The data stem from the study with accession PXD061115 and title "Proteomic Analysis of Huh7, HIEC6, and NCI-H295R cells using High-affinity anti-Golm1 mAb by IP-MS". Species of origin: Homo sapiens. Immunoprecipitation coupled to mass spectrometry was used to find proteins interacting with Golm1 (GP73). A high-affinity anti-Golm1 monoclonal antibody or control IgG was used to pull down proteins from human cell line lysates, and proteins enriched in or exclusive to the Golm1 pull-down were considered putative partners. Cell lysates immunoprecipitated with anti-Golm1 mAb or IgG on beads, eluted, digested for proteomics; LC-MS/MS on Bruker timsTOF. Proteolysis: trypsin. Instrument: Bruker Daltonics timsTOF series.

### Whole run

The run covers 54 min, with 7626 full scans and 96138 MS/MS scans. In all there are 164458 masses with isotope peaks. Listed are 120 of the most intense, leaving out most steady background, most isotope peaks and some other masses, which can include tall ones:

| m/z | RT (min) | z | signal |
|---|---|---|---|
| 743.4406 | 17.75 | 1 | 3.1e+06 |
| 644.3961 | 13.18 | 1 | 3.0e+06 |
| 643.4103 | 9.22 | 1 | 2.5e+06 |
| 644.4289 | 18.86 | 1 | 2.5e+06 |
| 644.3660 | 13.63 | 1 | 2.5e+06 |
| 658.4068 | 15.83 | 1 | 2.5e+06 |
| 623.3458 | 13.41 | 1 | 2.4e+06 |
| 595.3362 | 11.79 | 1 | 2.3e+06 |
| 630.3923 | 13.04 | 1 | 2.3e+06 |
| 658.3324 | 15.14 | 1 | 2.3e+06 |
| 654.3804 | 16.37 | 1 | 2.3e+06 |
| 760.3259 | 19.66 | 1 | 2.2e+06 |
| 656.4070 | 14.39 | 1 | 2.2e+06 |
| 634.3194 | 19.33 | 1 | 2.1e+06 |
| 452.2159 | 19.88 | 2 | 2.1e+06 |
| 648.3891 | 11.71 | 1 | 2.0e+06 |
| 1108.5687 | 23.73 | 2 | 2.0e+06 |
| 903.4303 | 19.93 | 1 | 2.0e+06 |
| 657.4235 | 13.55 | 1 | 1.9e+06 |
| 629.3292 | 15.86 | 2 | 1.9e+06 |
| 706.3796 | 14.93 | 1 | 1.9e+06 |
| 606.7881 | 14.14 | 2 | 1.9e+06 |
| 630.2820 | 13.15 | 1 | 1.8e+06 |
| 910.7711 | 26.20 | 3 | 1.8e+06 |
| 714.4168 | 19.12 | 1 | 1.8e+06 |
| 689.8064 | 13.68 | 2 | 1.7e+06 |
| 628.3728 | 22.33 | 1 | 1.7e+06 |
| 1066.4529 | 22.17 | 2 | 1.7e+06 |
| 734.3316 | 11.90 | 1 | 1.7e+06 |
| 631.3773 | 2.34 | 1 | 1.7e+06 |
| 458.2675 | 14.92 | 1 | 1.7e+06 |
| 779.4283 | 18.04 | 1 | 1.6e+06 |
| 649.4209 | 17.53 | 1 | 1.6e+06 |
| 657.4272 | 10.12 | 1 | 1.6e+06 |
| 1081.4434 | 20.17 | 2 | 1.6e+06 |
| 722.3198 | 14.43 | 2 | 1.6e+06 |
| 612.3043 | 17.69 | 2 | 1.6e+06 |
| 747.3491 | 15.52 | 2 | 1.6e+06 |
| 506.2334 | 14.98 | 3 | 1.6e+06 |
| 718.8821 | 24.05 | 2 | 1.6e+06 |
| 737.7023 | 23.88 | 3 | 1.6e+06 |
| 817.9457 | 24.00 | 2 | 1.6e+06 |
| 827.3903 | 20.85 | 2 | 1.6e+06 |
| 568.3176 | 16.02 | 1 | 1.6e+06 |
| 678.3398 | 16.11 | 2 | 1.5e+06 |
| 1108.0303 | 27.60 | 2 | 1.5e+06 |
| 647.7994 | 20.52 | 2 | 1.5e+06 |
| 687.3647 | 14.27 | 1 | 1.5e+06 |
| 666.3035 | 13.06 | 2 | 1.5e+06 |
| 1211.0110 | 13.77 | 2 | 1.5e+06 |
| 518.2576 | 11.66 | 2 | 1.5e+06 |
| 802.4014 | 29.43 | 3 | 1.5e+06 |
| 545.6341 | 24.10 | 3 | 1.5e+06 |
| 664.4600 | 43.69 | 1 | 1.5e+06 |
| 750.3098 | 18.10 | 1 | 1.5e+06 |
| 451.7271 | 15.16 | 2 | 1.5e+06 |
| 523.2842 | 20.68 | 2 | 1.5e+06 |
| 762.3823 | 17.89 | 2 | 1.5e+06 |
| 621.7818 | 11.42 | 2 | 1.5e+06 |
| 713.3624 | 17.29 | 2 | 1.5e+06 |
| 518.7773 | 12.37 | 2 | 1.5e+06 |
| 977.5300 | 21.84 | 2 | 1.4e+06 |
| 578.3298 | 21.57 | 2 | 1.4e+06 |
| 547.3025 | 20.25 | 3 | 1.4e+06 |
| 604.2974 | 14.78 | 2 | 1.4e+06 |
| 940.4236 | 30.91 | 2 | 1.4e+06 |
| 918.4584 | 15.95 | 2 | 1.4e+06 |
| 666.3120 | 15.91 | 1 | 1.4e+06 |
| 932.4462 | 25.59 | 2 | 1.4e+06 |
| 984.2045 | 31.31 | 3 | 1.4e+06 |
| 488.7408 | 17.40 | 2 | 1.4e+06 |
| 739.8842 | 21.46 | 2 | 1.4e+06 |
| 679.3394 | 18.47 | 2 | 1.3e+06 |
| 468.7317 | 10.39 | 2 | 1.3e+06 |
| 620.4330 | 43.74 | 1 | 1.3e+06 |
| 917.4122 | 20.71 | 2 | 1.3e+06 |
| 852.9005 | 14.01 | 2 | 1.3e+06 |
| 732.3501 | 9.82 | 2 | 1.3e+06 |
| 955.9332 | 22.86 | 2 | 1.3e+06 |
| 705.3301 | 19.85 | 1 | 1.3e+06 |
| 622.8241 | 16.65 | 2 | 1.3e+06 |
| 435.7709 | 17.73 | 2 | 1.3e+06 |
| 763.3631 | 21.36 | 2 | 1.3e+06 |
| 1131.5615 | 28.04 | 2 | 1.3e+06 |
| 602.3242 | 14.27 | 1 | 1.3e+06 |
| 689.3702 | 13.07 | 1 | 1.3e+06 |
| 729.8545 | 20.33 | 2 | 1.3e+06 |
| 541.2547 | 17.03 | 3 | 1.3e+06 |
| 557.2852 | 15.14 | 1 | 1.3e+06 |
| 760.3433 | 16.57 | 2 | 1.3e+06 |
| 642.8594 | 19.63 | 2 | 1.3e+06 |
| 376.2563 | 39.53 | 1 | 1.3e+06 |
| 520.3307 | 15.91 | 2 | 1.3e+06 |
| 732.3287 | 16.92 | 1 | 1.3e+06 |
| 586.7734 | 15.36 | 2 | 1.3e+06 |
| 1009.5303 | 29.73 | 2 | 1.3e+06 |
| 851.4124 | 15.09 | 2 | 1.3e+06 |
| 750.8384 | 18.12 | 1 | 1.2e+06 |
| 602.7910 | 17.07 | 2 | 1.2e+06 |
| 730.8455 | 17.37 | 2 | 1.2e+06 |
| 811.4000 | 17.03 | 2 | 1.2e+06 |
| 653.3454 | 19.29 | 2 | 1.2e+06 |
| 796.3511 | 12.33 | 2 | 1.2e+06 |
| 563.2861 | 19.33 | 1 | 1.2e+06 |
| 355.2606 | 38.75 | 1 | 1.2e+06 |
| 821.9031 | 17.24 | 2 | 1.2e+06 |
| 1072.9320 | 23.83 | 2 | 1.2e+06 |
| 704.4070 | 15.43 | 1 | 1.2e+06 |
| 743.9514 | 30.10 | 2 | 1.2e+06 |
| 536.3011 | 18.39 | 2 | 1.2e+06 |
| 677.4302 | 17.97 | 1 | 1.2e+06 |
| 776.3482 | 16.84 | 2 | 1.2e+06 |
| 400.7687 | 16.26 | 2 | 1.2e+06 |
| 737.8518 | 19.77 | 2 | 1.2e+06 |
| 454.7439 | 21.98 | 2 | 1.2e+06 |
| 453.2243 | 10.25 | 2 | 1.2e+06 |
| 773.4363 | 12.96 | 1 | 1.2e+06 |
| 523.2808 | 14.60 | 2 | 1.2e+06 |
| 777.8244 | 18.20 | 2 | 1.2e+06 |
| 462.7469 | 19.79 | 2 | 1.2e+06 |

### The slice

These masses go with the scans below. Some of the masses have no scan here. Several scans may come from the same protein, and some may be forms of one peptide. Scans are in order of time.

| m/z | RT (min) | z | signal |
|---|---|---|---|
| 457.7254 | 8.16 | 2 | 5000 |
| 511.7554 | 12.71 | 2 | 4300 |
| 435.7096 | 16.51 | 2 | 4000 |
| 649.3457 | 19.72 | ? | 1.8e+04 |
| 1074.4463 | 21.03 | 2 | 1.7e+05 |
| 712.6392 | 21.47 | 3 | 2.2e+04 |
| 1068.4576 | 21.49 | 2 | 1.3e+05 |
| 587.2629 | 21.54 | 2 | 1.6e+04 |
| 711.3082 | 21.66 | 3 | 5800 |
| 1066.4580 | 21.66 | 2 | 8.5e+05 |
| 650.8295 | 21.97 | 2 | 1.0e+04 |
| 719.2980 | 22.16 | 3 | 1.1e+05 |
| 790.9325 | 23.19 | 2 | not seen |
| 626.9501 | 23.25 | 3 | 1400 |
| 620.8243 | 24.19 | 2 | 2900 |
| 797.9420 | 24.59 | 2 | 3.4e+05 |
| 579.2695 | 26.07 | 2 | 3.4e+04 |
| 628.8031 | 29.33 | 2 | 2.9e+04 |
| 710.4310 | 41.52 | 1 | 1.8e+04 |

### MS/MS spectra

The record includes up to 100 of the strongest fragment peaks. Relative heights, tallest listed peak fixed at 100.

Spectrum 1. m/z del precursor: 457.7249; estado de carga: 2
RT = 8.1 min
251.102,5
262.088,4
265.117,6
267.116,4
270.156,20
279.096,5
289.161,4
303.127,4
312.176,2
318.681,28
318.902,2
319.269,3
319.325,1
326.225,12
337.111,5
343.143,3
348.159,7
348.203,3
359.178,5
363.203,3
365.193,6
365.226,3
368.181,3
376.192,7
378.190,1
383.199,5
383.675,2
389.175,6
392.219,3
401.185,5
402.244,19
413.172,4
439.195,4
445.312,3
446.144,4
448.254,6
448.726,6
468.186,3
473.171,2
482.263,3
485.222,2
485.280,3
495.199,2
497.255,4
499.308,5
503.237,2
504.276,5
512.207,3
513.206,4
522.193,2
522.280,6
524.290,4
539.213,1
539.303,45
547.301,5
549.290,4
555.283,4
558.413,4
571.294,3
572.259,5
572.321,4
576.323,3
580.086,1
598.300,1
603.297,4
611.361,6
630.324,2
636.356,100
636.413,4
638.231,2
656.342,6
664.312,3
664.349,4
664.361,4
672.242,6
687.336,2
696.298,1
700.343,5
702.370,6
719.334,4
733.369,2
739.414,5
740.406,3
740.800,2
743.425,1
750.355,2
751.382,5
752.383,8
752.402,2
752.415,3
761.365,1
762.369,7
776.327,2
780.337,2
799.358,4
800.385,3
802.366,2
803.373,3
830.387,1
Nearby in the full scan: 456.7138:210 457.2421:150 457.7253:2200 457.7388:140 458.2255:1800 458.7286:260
Candidate: YDPHLNR - high, 95%
From: Kelch-like protein 26 (KLHL26, Q53HC5)
Fragment matches: 289.16 y2+, 402.24 y3+, 539.30 y4+, 270.16 y4++, 636.36 y5+, 318.68 y5++, 751.38 y6+, 376.19 y6++, 279.10 b2+, 513.21 b4+, 522.28 y4-NH3+, 733.37 y6-H2O+, 495.20 b4-H2O+, 251.10 a2+, 348.20 int(PHL), 365.19 int(HLN)

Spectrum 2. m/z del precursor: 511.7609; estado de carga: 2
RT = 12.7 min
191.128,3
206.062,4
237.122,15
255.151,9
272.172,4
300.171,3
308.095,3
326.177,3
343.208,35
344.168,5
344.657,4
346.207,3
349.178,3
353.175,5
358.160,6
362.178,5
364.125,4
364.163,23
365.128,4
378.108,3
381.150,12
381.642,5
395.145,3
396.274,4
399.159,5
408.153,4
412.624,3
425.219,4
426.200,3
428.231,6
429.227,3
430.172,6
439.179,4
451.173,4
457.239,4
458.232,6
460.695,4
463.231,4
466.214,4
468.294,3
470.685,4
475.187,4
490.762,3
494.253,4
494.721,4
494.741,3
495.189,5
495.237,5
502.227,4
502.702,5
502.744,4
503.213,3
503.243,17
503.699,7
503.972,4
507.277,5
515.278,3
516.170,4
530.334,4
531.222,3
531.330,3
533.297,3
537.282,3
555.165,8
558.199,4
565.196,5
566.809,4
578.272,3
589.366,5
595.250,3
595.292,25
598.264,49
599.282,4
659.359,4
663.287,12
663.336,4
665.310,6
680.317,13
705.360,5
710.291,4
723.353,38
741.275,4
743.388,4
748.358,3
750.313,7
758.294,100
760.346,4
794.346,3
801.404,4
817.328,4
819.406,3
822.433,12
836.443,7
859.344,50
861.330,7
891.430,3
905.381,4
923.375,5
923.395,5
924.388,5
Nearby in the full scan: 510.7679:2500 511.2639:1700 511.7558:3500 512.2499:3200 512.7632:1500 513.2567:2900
Candidate: WLQHDPAR - very high, 99%
From: Kelch-like protein 26 (KLHL26, Q53HC5)
Fragment matches: 343.21 y3+, 458.23 y4+, 595.29 y5+, 723.35 y6+, 362.18 y6++, 836.44 y7+, 300.17 b2+, 428.23 b3+, 680.32 b5+, 326.18 y3-NH3+, 578.27 y5-NH3+, 353.18 y6-H2O++, 819.41 y7-NH3+, 663.29 b5-NH3+, 760.35 b6-NH3+, 272.17 a2+, 503.24 p-NH3++, 381.15 int(QHD)

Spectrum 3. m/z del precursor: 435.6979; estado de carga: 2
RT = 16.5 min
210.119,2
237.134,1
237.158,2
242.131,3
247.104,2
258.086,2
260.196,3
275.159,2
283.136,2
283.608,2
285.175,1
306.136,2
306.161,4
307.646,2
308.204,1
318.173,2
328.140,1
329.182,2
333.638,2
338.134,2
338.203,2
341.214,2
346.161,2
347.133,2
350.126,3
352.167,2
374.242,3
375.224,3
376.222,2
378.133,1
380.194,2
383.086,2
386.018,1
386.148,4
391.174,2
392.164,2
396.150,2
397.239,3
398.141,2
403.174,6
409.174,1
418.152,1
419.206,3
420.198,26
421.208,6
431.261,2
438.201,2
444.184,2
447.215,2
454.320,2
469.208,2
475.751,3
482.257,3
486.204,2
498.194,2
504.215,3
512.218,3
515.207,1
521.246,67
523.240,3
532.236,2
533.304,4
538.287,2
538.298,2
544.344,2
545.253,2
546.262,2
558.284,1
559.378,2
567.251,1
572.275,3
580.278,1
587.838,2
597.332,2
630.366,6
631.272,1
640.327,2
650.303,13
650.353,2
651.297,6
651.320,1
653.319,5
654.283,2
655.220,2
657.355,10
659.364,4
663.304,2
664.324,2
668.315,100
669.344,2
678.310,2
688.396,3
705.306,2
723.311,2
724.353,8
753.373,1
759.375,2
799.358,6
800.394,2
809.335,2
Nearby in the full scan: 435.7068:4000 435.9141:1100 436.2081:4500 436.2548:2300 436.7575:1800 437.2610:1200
Candidate: AMFTGGMR - very high, 99%
From: Kelch-like protein 26 (KLHL26, Q53HC5)
Fragment matches: 306.16 y2+, 420.20 y4+, 521.25 y5+, 668.32 y6+, 799.36 y7+, 346.16 y3-NH3+, 403.17 y4-NH3+, 504.22 y5-NH3+, 650.30 y6-H2O+, 651.30 y6-NH3+, 391.17 y7-H2O++

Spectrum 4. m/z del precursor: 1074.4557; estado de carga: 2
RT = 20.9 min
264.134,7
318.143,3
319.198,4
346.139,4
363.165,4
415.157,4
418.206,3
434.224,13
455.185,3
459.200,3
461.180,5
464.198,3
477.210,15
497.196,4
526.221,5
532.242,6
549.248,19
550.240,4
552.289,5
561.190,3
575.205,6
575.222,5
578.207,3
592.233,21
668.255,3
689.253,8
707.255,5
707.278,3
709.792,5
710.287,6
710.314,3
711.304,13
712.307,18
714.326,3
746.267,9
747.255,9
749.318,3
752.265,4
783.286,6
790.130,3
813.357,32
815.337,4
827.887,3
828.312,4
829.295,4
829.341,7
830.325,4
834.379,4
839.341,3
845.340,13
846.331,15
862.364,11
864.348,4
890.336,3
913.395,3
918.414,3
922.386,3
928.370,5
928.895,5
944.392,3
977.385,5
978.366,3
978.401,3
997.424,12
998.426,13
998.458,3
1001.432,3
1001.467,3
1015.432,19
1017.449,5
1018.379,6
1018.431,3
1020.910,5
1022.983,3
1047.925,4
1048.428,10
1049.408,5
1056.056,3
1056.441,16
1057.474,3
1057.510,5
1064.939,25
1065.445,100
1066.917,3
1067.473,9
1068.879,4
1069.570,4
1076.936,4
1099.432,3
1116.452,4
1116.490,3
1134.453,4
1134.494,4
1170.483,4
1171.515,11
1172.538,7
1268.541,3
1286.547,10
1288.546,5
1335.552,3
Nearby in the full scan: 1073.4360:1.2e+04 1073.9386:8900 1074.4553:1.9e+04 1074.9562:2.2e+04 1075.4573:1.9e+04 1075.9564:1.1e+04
Candidate: QYANDNGVDGVW[+15.9949]TYDDATK - high, 90%
From: Immunoglobulin G-binding protein G (spg, P06654, Streptococcus sp.), a common contaminant
Fragment matches: 319.20 y3+, 434.22 y4+, 549.25 y5+, 712.31 y6+, 813.36 y7+, 1015.43 y8+, 1171.52 y10+, 1286.55 y11+, 928.90 y17++, 363.17 b3+, 477.21 b4+, 592.23 b5+, 862.36 b8+, 977.39 b9+, 1335.55 b12+, 997.42 y8-H2O+, 1268.54 y11-H2O+, 346.14 b3-NH3+, 459.20 b4-H2O+, 575.21 b5-NH3+, 689.25 b6-NH3+, 746.27 b7-NH3+, 845.34 b8-NH3+, 1116.45 b11-NH3+, 264.13 a2+, 1065.45 p-H2O++, 415.16 int(ANDN), 998.43 y8-H2O+ 13C

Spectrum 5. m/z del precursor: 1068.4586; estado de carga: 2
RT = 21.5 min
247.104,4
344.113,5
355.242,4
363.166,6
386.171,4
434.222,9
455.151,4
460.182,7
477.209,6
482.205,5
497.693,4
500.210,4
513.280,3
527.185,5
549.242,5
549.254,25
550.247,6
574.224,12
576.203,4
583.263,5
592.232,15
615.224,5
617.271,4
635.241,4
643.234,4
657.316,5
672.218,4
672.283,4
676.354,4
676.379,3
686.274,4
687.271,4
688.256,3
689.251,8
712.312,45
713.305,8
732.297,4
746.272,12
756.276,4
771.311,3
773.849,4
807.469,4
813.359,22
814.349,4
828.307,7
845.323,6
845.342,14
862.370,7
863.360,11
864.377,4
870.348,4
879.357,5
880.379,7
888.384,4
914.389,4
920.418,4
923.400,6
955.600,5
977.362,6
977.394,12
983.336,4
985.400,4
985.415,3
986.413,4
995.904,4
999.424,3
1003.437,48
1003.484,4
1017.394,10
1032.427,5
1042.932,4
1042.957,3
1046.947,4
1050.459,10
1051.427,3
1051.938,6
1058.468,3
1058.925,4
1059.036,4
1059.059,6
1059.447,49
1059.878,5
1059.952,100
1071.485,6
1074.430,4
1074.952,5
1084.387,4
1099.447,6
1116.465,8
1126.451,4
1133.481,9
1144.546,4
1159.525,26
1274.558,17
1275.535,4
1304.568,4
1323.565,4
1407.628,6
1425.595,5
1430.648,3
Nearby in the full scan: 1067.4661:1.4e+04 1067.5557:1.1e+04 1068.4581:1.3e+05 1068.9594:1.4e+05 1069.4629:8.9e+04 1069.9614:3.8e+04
Compared with scan 4, the neutral mass is about 11.99 Da lighter. Recurring here: scan 4's b4+, b5+, b8+, b9+, y4+, y5+, y6+ and y7+. Moved by the same mass: scan 4's b12+ to 1323.57, y8+ to 1003.44, y10+ to 1159.53, y11+ to 1274.56.
Candidate: QYANDNGVDGVW[+3.9949]TYDDATK - high, 90%
From: Immunoglobulin G-binding protein G (spg, P06654, Streptococcus sp.), a common contaminant
Fragment matches: 434.22 y4+, 549.25 y5+, 712.31 y6+, 813.36 y7+, 1003.44 y8+, 1159.53 y10+, 1274.56 y11+, 1430.65 y13+, 363.17 b3+, 477.21 b4+, 592.23 b5+, 862.37 b8+, 977.39 b9+, 1133.48 b11+, 1323.57 b12+, 985.42 y8-H2O+, 986.41 y8-NH3+, 914.39 y17-NH3++, 995.90 y18-NH3++, 460.18 b4-NH3+, 574.22 b5-H2O+, 688.26 b6-H2O+, 689.25 b6-NH3+, 746.27 b7-NH3+, 845.34 b8-NH3+, 1017.39 b10-NH3+, 1116.47 b11-NH3+, 1059.45 p-H2O++, 1059.95 p-NH3++

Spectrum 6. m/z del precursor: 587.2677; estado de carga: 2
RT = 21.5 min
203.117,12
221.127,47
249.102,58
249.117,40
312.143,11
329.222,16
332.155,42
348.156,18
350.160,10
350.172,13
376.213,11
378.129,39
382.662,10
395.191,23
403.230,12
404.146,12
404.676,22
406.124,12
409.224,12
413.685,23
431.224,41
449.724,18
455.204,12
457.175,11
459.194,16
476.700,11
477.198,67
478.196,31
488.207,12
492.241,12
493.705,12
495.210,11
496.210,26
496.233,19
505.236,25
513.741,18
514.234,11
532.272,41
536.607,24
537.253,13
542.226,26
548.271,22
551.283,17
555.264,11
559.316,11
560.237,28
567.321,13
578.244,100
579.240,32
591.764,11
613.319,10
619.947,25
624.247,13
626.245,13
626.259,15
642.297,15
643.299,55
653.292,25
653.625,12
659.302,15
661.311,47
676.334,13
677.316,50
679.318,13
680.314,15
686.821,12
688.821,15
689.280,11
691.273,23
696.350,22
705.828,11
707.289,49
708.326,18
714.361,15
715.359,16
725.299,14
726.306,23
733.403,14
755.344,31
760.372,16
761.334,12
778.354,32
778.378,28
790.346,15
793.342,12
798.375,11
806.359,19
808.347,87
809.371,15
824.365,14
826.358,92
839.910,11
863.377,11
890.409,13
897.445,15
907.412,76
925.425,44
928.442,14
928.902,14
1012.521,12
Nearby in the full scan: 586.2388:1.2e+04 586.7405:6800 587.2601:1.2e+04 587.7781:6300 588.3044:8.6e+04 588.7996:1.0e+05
Candidate: TFTVTEM[+15.9949]VTE - very high, 99%
From: Immunoglobulin G-binding protein G (spg, P06654, Streptococcus sp.), a common contaminant
Fragment matches: 249.10 y2+, 495.21 y4+, 624.25 y5+, 725.30 y6+, 824.37 y7+, 249.12 b2+, 350.17 b3+, 679.32 b6+, 826.36 b7+, 925.43 b8+, 477.20 y4-H2O+, 707.29 y6-H2O+, 760.37 y7-CH4SO+, 806.36 y7-H2O+, 332.16 b3-H2O+, 431.22 b4-H2O+, 532.27 b5-H2O+, 661.31 b6-H2O+, 808.35 b7-H2O+, 907.41 b8-H2O+, 221.13 a2+, 555.26 p-CH4SO++, 348.16 int(M[+15.9949]VT), 378.13 int(TEM[+15.9949])

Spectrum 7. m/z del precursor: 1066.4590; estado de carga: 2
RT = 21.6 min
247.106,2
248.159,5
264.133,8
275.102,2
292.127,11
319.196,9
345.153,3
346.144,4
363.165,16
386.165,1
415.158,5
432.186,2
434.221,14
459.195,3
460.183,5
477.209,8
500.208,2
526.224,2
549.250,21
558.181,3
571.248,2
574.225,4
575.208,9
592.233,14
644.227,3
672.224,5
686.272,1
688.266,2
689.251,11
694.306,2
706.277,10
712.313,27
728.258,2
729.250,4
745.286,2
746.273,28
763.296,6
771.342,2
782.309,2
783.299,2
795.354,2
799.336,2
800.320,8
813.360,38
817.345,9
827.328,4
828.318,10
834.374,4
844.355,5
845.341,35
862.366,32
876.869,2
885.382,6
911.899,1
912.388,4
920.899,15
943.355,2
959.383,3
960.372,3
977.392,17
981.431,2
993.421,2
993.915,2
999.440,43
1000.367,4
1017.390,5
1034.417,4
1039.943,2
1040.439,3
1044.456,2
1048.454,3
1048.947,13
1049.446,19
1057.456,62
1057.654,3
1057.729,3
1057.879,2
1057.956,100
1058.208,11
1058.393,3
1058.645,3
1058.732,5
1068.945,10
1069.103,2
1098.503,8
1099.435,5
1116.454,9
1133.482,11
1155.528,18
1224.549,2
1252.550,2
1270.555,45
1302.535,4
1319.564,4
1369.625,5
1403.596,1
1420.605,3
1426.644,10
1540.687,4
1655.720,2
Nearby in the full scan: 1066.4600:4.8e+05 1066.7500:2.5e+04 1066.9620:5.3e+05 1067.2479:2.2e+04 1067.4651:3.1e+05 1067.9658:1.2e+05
Compared with scan 5, the neutral mass is about 4.00 Da lighter. Recurring here: that scan's b5+, b8+, b9+, b11+, y4+, y5+, y6+ and y7+. Moved by the same mass: that scan's b12+ to 1319.56, y8+ to 999.44, y10+ to 1155.53, y11+ to 1270.56, y13+ to 1426.64.
Candidate: QYANDNGVDGVWTYDDATK - very high, 99%
From: Immunoglobulin G-binding protein G (spg, P06654, Streptococcus sp.), a common contaminant
Fragment matches: 248.16 y2+, 319.20 y3+, 434.22 y4+, 549.25 y5+, 712.31 y6+, 813.36 y7+, 999.44 y8+, 1098.50 y9+, 1155.53 y10+, 1270.56 y11+, 1369.63 y12+, 1426.64 y13+, 1540.69 y14+, 1655.72 y15+, 885.38 y16++, 920.90 y17++, 292.13 b2+, 363.17 b3+, 477.21 b4+, 592.23 b5+, 706.28 b6+, 763.30 b7+, 862.37 b8+, 977.39 b9+, 1034.42 b10+, 1133.48 b11+, 1319.56 b12+, 1420.61 b13+, 694.31 y6-H2O+, 795.35 y7-H2O+, 981.43 y8-H2O+, 1252.55 y11-H2O+, 876.87 y16-NH3++, 911.90 y17-H2O++, 912.39 y17-NH3++, 993.42 y18-H2O++, 993.92 y18-NH3++, 275.10 b2-NH3+, 345.15 b3-H2O+, 459.20 b4-H2O+, 460.18 b4-NH3+, 574.23 b5-H2O+, 575.21 b5-NH3+, 688.27 b6-H2O+, 689.25 b6-NH3+, 745.29 b7-H2O+, 746.27 b7-NH3+, 844.36 b8-H2O+, 845.34 b8-NH3+, 959.38 b9-H2O+, 960.37 b9-NH3+, 1017.39 b10-NH3+, 1116.45 b11-NH3+, 1302.54 b12-NH3+, 264.13 a2+, 834.37 a8+, 1057.46 p-H2O++, 1057.96 p-NH3++, 386.17 int(DNGV), 415.16 int(ANDN)

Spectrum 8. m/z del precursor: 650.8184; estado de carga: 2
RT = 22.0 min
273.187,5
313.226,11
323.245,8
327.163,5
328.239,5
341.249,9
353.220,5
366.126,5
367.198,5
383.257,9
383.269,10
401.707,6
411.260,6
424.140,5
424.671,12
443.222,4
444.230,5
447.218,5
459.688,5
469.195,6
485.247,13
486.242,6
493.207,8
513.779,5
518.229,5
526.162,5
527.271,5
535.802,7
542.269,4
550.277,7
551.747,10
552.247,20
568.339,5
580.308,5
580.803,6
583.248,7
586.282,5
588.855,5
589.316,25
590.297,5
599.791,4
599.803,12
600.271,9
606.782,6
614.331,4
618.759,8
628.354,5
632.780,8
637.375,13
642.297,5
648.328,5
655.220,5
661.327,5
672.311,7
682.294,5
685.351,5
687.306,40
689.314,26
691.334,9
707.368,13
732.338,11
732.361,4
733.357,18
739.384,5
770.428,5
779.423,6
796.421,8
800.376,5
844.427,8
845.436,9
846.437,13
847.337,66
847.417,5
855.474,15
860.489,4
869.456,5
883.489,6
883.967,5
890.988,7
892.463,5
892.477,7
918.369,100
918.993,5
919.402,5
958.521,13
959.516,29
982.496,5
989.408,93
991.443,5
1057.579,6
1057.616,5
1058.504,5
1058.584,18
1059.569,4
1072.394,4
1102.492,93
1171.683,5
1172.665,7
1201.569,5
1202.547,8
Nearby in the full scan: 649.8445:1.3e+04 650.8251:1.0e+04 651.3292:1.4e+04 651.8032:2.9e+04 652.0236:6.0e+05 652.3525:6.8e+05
Candidate: VVLAAC[+57.0215]SDYFR - very high, 99%
From: Kelch-like protein 26 (KLHL26, Q53HC5)
Fragment matches: 485.25 y3+, 600.27 y4+, 687.31 y5+, 847.34 y6+, 918.37 y7+, 459.69 y7++, 989.41 y8+, 1102.49 y9+, 551.75 y9++, 1201.57 y10+, 383.27 b4+, 614.33 b6+, 583.25 y4-NH3+, 642.30 p-NH3++, 366.13 int(SDY)

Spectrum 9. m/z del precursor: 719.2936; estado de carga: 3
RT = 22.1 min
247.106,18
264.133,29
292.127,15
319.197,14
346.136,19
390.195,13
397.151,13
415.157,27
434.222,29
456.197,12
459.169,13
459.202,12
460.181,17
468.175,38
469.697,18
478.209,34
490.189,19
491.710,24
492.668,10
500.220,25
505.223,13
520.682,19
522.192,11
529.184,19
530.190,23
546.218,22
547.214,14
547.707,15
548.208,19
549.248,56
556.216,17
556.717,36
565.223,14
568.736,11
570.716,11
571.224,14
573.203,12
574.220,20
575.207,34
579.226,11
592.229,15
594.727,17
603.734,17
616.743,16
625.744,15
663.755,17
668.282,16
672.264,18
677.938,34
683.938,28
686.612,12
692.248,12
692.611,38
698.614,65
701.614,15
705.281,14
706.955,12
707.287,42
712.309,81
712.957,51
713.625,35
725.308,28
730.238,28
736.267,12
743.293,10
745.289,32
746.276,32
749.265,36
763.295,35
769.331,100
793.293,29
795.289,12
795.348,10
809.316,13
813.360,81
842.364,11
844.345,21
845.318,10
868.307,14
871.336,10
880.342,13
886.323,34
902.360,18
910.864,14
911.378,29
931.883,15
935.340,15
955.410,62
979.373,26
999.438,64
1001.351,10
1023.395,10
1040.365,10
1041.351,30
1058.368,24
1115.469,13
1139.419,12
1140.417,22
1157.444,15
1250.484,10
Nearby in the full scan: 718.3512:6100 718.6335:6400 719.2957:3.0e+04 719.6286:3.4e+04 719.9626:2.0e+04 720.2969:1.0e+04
Against scan 7, the neutral mass is about 23.96 Da heavier. Shared peaks include that scan's b2+, y3+, y4+, y5+, y6+, y7+ and y8+. Shifted by that mass: that scan's b6+ to 730.24, b8+ to 886.32, b9+ to 1001.35, b10+ to 1058.37, b11+ to 1157.44.
Candidate: QYANDNGVDGVWTYDDATK + an aluminium ion in place of three protons (+23.958 Da) (site open) - high, 90%
From: Immunoglobulin G-binding protein G (spg, P06654, Streptococcus sp.), a common contaminant
Fragment matches: 319.20 y3+, 434.22 y4+, 549.25 y5+, 712.31 y6+, 813.36 y7+, 999.44 y8+, 500.22 y8++, 292.13 b2+, 730.24 b6+, 886.32 b8+, 1001.35 b9+, 1058.37 b10+, 1157.44 b11+, 795.35 y7-H2O+, 491.71 y8-NH3++, 346.14 b3-NH3+, 459.20 b4-H2O+, 460.18 b4-NH3+, 868.31 b8-H2O+, 1040.37 b10-H2O+, 1041.35 b10-NH3+, 1139.42 b11-H2O+, 1140.42 b11-NH3+, 264.13 a2+, 713.63 p-NH3+++

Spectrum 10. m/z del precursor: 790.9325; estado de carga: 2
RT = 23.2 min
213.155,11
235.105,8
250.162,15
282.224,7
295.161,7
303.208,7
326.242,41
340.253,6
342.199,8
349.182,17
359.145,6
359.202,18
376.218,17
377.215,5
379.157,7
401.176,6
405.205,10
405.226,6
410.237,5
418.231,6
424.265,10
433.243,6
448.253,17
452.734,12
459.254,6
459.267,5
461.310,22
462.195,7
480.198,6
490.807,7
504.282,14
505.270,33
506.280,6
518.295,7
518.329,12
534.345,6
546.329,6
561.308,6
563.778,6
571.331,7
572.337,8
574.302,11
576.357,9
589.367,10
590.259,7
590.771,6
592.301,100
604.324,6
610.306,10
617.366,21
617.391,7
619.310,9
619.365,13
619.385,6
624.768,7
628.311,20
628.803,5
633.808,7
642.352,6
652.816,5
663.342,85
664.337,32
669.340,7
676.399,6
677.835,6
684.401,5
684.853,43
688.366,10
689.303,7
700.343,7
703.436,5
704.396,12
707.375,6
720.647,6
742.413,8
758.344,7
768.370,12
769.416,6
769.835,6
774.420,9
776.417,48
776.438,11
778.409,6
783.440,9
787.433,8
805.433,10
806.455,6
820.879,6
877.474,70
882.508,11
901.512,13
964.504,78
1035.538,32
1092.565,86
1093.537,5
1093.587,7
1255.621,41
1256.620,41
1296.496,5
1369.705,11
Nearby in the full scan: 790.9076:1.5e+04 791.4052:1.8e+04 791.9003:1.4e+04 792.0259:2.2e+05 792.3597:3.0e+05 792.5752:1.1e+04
Candidate: LIYRASTLASGVSSR - very high, 99%
Fragment matches: 349.18 y3+, 448.25 y4+, 505.27 y5+, 592.30 y6+, 663.34 y7+, 776.42 y8+, 877.47 y9+, 964.50 y10+, 1035.54 y11+, 617.37 b5+, 704.40 b6+, 574.30 y6-H2O+, 669.34 y13-NH3++, 787.43 b7-H2O+, 901.51 b8-NH3+

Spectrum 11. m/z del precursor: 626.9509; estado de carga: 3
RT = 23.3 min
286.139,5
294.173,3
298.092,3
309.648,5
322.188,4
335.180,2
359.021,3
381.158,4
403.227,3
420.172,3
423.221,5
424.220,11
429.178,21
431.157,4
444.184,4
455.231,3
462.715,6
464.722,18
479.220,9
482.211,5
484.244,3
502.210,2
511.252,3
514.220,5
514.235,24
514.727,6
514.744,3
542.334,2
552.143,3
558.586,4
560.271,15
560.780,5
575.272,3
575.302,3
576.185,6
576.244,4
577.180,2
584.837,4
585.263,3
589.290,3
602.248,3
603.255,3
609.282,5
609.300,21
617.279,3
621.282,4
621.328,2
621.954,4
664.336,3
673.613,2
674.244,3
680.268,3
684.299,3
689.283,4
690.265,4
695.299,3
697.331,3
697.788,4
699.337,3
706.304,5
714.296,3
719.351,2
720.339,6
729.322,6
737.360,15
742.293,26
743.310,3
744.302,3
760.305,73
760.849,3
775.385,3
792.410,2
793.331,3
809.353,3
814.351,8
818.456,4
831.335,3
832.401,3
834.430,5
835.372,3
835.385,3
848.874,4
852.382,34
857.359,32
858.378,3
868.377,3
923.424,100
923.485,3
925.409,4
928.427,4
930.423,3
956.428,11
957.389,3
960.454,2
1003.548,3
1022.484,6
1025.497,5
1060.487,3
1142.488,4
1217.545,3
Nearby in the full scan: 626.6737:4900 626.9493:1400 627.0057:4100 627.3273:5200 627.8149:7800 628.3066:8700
Candidate: ALHC[+57.0215]YDPVADQWEFK - very high, 99%
From: Kelch-like protein 26 (KLHL26, Q53HC5)
Fragment matches: 423.22 y3+, 609.30 y4+, 737.36 y5+, 852.38 y6+, 923.42 y7+, 1022.48 y8+, 560.27 y9++, 322.19 b3+, 482.21 b4+, 760.31 b6+, 857.36 b7+, 429.18 b7++, 956.43 b8+, 514.24 b9++, 1142.49 b10+, 793.33 b13++, 719.35 y5-H2O+, 720.34 y5-NH3+, 835.37 y6-NH3+, 1217.55 y10-NH3+, 609.28 y10-NH3++, 742.29 b6-H2O+, 420.17 b7-H2O++, 928.43 a8+, 621.28 p-NH3+++, 286.14 int(VAD), 444.18 int(QWE), 511.25 int(PVADQ), 576.19 int(HC[+57.0215]YD), 697.33 int(PVADQW)

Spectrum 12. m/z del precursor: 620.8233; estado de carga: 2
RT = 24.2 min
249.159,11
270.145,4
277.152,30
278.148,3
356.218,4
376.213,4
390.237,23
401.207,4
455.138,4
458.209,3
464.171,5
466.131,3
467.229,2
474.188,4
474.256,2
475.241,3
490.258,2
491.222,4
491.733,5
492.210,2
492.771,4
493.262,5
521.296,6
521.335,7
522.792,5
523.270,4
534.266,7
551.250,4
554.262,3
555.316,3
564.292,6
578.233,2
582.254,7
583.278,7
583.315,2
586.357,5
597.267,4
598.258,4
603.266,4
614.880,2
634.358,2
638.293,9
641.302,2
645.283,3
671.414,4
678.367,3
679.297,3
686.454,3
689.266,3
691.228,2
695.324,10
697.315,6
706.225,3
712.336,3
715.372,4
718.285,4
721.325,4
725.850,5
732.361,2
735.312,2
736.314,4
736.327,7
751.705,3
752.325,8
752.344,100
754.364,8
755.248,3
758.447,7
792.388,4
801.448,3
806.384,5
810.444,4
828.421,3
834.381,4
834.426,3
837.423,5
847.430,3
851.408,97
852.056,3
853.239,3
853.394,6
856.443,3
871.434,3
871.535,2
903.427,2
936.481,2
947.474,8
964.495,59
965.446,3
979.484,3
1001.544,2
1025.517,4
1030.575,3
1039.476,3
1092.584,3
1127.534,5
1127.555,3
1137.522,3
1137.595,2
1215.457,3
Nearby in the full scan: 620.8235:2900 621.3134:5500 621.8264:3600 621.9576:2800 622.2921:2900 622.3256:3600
Candidate: IYIVGGYNWR - very high, 99%
From: Kelch-like protein 26 (KLHL26, Q53HC5)
Fragment matches: 475.24 y3+, 638.29 y4+, 695.32 y5+, 752.34 y6+, 851.41 y7+, 964.50 y8+, 1127.56 y9+, 564.29 y9++, 277.15 b2+, 390.24 b3+, 458.21 y3-NH3+, 735.31 y6-NH3+, 834.38 y7-NH3+, 947.47 y8-NH3+, 249.16 a2+

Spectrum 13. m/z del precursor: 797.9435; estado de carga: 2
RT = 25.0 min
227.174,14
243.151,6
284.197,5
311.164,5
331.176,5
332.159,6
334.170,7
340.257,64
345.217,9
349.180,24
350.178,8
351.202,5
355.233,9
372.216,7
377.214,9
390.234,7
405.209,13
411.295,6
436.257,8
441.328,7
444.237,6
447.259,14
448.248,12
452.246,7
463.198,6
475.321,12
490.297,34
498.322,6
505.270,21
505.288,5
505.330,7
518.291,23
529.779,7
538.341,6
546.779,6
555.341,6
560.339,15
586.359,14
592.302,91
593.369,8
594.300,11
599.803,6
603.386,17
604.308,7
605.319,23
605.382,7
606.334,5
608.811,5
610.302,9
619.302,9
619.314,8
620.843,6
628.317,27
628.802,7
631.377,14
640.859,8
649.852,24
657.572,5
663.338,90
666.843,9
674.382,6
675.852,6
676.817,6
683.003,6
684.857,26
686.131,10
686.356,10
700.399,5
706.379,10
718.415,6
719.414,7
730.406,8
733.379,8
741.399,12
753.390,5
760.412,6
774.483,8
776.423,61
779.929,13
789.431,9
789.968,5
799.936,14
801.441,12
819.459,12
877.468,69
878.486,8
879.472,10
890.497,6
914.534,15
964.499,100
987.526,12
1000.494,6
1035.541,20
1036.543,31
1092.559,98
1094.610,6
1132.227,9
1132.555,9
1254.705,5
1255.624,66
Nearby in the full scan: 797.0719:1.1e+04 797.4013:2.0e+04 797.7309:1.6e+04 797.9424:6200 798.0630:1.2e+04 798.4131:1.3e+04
Compared with scan 10, this peptide measures about 14.02 Da heavier. The peaks in common include that scan's y4+, y5+, y6+, y7+, y8+, y9+, y10+ and y11+. Moved by the same mass: scan 10's b5+ to 631.38, b6+ to 718.42.
Candidate: LIYR[+14.0157]ASTLASGVSSR - high, 90%
Fragment matches: 349.18 y3+, 448.25 y4+, 505.27 y5+, 592.30 y6+, 663.34 y7+, 776.42 y8+, 877.47 y9+, 964.50 y10+, 1035.54 y11+, 684.86 y13++, 741.40 y14++, 227.17 b2+, 390.23 b3+, 631.38 b5+, 718.42 b6+, 819.46 b7+, 331.18 y3-H2O+, 332.16 y3-NH3+, 675.85 y13-H2O++, 700.40 b6-H2O+, 914.53 b8-H2O+, 789.43 p-NH3++

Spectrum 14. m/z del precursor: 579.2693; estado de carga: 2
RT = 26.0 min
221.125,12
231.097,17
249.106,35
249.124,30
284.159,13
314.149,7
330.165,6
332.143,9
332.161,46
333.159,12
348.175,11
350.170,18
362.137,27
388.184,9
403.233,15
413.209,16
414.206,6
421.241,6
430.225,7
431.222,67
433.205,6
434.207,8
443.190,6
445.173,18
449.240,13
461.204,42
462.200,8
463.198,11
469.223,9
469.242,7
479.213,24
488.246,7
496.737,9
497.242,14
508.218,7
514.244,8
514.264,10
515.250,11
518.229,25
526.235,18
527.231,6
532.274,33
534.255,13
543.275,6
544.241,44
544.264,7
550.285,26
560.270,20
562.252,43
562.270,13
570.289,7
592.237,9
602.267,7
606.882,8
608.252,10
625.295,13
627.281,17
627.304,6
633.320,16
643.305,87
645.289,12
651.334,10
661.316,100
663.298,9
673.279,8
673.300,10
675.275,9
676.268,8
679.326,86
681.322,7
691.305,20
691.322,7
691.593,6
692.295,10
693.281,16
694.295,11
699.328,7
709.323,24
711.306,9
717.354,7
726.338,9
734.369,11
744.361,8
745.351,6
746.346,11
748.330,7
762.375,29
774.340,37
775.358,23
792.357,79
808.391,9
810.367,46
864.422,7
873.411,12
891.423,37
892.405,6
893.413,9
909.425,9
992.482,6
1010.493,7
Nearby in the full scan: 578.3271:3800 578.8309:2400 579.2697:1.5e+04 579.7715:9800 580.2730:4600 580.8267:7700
Against scan 6, the neutral mass is about 16.00 Da lighter. Recurring here: that scan's b2+, b3+, b6+ and y2+. Shifted by that mass: scan 6's b7+ to 810.37, b8+ to 909.43, y4+ to 479.21, y5+ to 608.25.
Candidate: TFTVTEMVTE - very high, 99%
From: Immunoglobulin G-binding protein G (spg, P06654, Streptococcus sp.), a common contaminant
Fragment matches: 249.11 y2+, 348.18 y3+, 479.21 y4+, 608.25 y5+, 808.39 y7+, 249.12 b2+, 350.17 b3+, 449.24 b4+, 550.29 b5+, 679.33 b6+, 810.37 b7+, 909.43 b8+, 1010.49 b9+, 231.10 y2-H2O+, 330.17 y3-H2O+, 461.20 y4-H2O+, 691.31 y6-H2O+, 332.16 b3-H2O+, 431.22 b4-H2O+, 532.27 b5-H2O+, 661.32 b6-H2O+, 792.36 b7-H2O+, 891.42 b8-H2O+, 992.48 b9-H2O+, 221.13 a2+, 421.24 a4+, 651.33 a6+, 362.14 int(TEM)

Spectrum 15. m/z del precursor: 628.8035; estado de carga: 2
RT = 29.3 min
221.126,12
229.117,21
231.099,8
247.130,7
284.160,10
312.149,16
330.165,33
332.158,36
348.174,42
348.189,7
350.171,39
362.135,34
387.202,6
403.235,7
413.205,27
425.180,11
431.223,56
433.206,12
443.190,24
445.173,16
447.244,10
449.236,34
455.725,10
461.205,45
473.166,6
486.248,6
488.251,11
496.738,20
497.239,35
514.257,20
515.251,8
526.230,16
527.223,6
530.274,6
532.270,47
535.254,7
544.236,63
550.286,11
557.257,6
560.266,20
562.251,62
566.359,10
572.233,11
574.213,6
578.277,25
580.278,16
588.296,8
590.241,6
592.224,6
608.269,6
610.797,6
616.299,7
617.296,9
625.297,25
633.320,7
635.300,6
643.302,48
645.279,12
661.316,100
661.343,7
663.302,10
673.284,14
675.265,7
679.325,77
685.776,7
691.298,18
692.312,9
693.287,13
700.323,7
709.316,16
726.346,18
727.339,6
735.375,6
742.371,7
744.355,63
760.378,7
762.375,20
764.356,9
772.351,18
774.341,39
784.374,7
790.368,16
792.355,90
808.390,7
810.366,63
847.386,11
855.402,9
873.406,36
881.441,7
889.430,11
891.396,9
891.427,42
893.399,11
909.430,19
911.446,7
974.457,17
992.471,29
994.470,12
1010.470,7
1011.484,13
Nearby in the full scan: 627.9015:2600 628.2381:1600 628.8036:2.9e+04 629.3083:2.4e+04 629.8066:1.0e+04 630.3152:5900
Against scan 14, the neutral mass is about 99.07 Da heavier. Shared peaks include scan 14's b3+, b4+, b5+, b6+, b7+, b8+ and b9+. Moved by the same mass: scan 14's y2+ to 348.17 (y3+ here), y3+ to 447.24 (y4+ here), y4+ to 578.28 (y5+ here).
Candidate: TFTVTEMVTEV - very high, 99%
From: Immunoglobulin G-binding protein G (spg, P06654, Streptococcus sp.), a common contaminant
Fragment matches: 247.13 y2+, 348.17 y3+, 447.24 y4+, 578.28 y5+, 808.39 y7+, 350.17 b3+, 449.24 b4+, 550.29 b5+, 679.33 b6+, 810.37 b7+, 909.43 b8+, 1010.47 b9+, 229.12 y2-H2O+, 330.17 y3-H2O+, 560.27 y5-H2O+, 790.37 y7-H2O+, 889.43 y8-H2O+, 332.16 b3-H2O+, 431.22 b4-H2O+, 532.27 b5-H2O+, 661.32 b6-H2O+, 792.36 b7-H2O+, 891.43 b8-H2O+, 992.47 b9-H2O+, 221.13 a2+, 881.44 a8+, 348.19 int(FTV), 362.14 int(TEM), 461.21 int(VTEM)

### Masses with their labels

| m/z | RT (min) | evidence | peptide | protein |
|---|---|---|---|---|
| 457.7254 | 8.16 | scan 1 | YDPHLNR | KLHL26 |
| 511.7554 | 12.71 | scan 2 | WLQHDPAR | KLHL26 |
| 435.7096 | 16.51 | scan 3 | AMFTGGMR | KLHL26 |
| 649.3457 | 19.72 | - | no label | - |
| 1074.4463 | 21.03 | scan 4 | QYANDNGVDGVW[+15.9949]TYDDATK | spg of Streptococcus sp., a contaminant |
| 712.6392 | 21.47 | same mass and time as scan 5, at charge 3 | QYANDNGVDGVW[+3.9949]TYDDATK | spg of Streptococcus sp., a contaminant |
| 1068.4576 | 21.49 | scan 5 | QYANDNGVDGVW[+3.9949]TYDDATK | spg of Streptococcus sp., a contaminant |
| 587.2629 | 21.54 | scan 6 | TFTVTEM[+15.9949]VTE | spg of Streptococcus sp., a contaminant |
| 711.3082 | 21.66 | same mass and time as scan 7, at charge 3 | QYANDNGVDGVWTYDDATK | spg of Streptococcus sp., a contaminant |
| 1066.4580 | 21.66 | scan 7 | QYANDNGVDGVWTYDDATK | spg of Streptococcus sp., a contaminant |
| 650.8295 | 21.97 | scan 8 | VVLAAC[+57.0215]SDYFR | KLHL26 |
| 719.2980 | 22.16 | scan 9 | QYANDNGVDGVWTYDDATK and an aluminium ion in place of three protons (+23.958 Da), position not fixed by the fragments | spg of Streptococcus sp., a contaminant |
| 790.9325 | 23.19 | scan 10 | LIYRASTLASGVSSR | - |
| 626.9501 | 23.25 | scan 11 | ALHC[+57.0215]YDPVADQWEFK | KLHL26 |
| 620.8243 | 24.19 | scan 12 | IYIVGGYNWR | KLHL26 |
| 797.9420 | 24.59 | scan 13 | LIYR[+14.0157]ASTLASGVSSR | - |
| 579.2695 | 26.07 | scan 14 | TFTVTEMVTE | spg of Streptococcus sp., a contaminant |
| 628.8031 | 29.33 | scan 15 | TFTVTEMVTEV | spg of Streptococcus sp., a contaminant |
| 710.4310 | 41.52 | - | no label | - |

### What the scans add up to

- Scans 1, 2, 3, 8, 11 and 12: 6 peptides of Kelch-like protein 26 (KLHL26, Q53HC5). These scans cover residues 79-97, 233-240, 386-392, 477-491 and 561-570 of its 615 residues.
- Scans 4, 5, 6, 7, 9, 14 and 15: 3 peptides of Immunoglobulin G-binding protein G (spg, P06654, Streptococcus sp.), a common contaminant. These scans cover residues 328-357 of its 448 residues.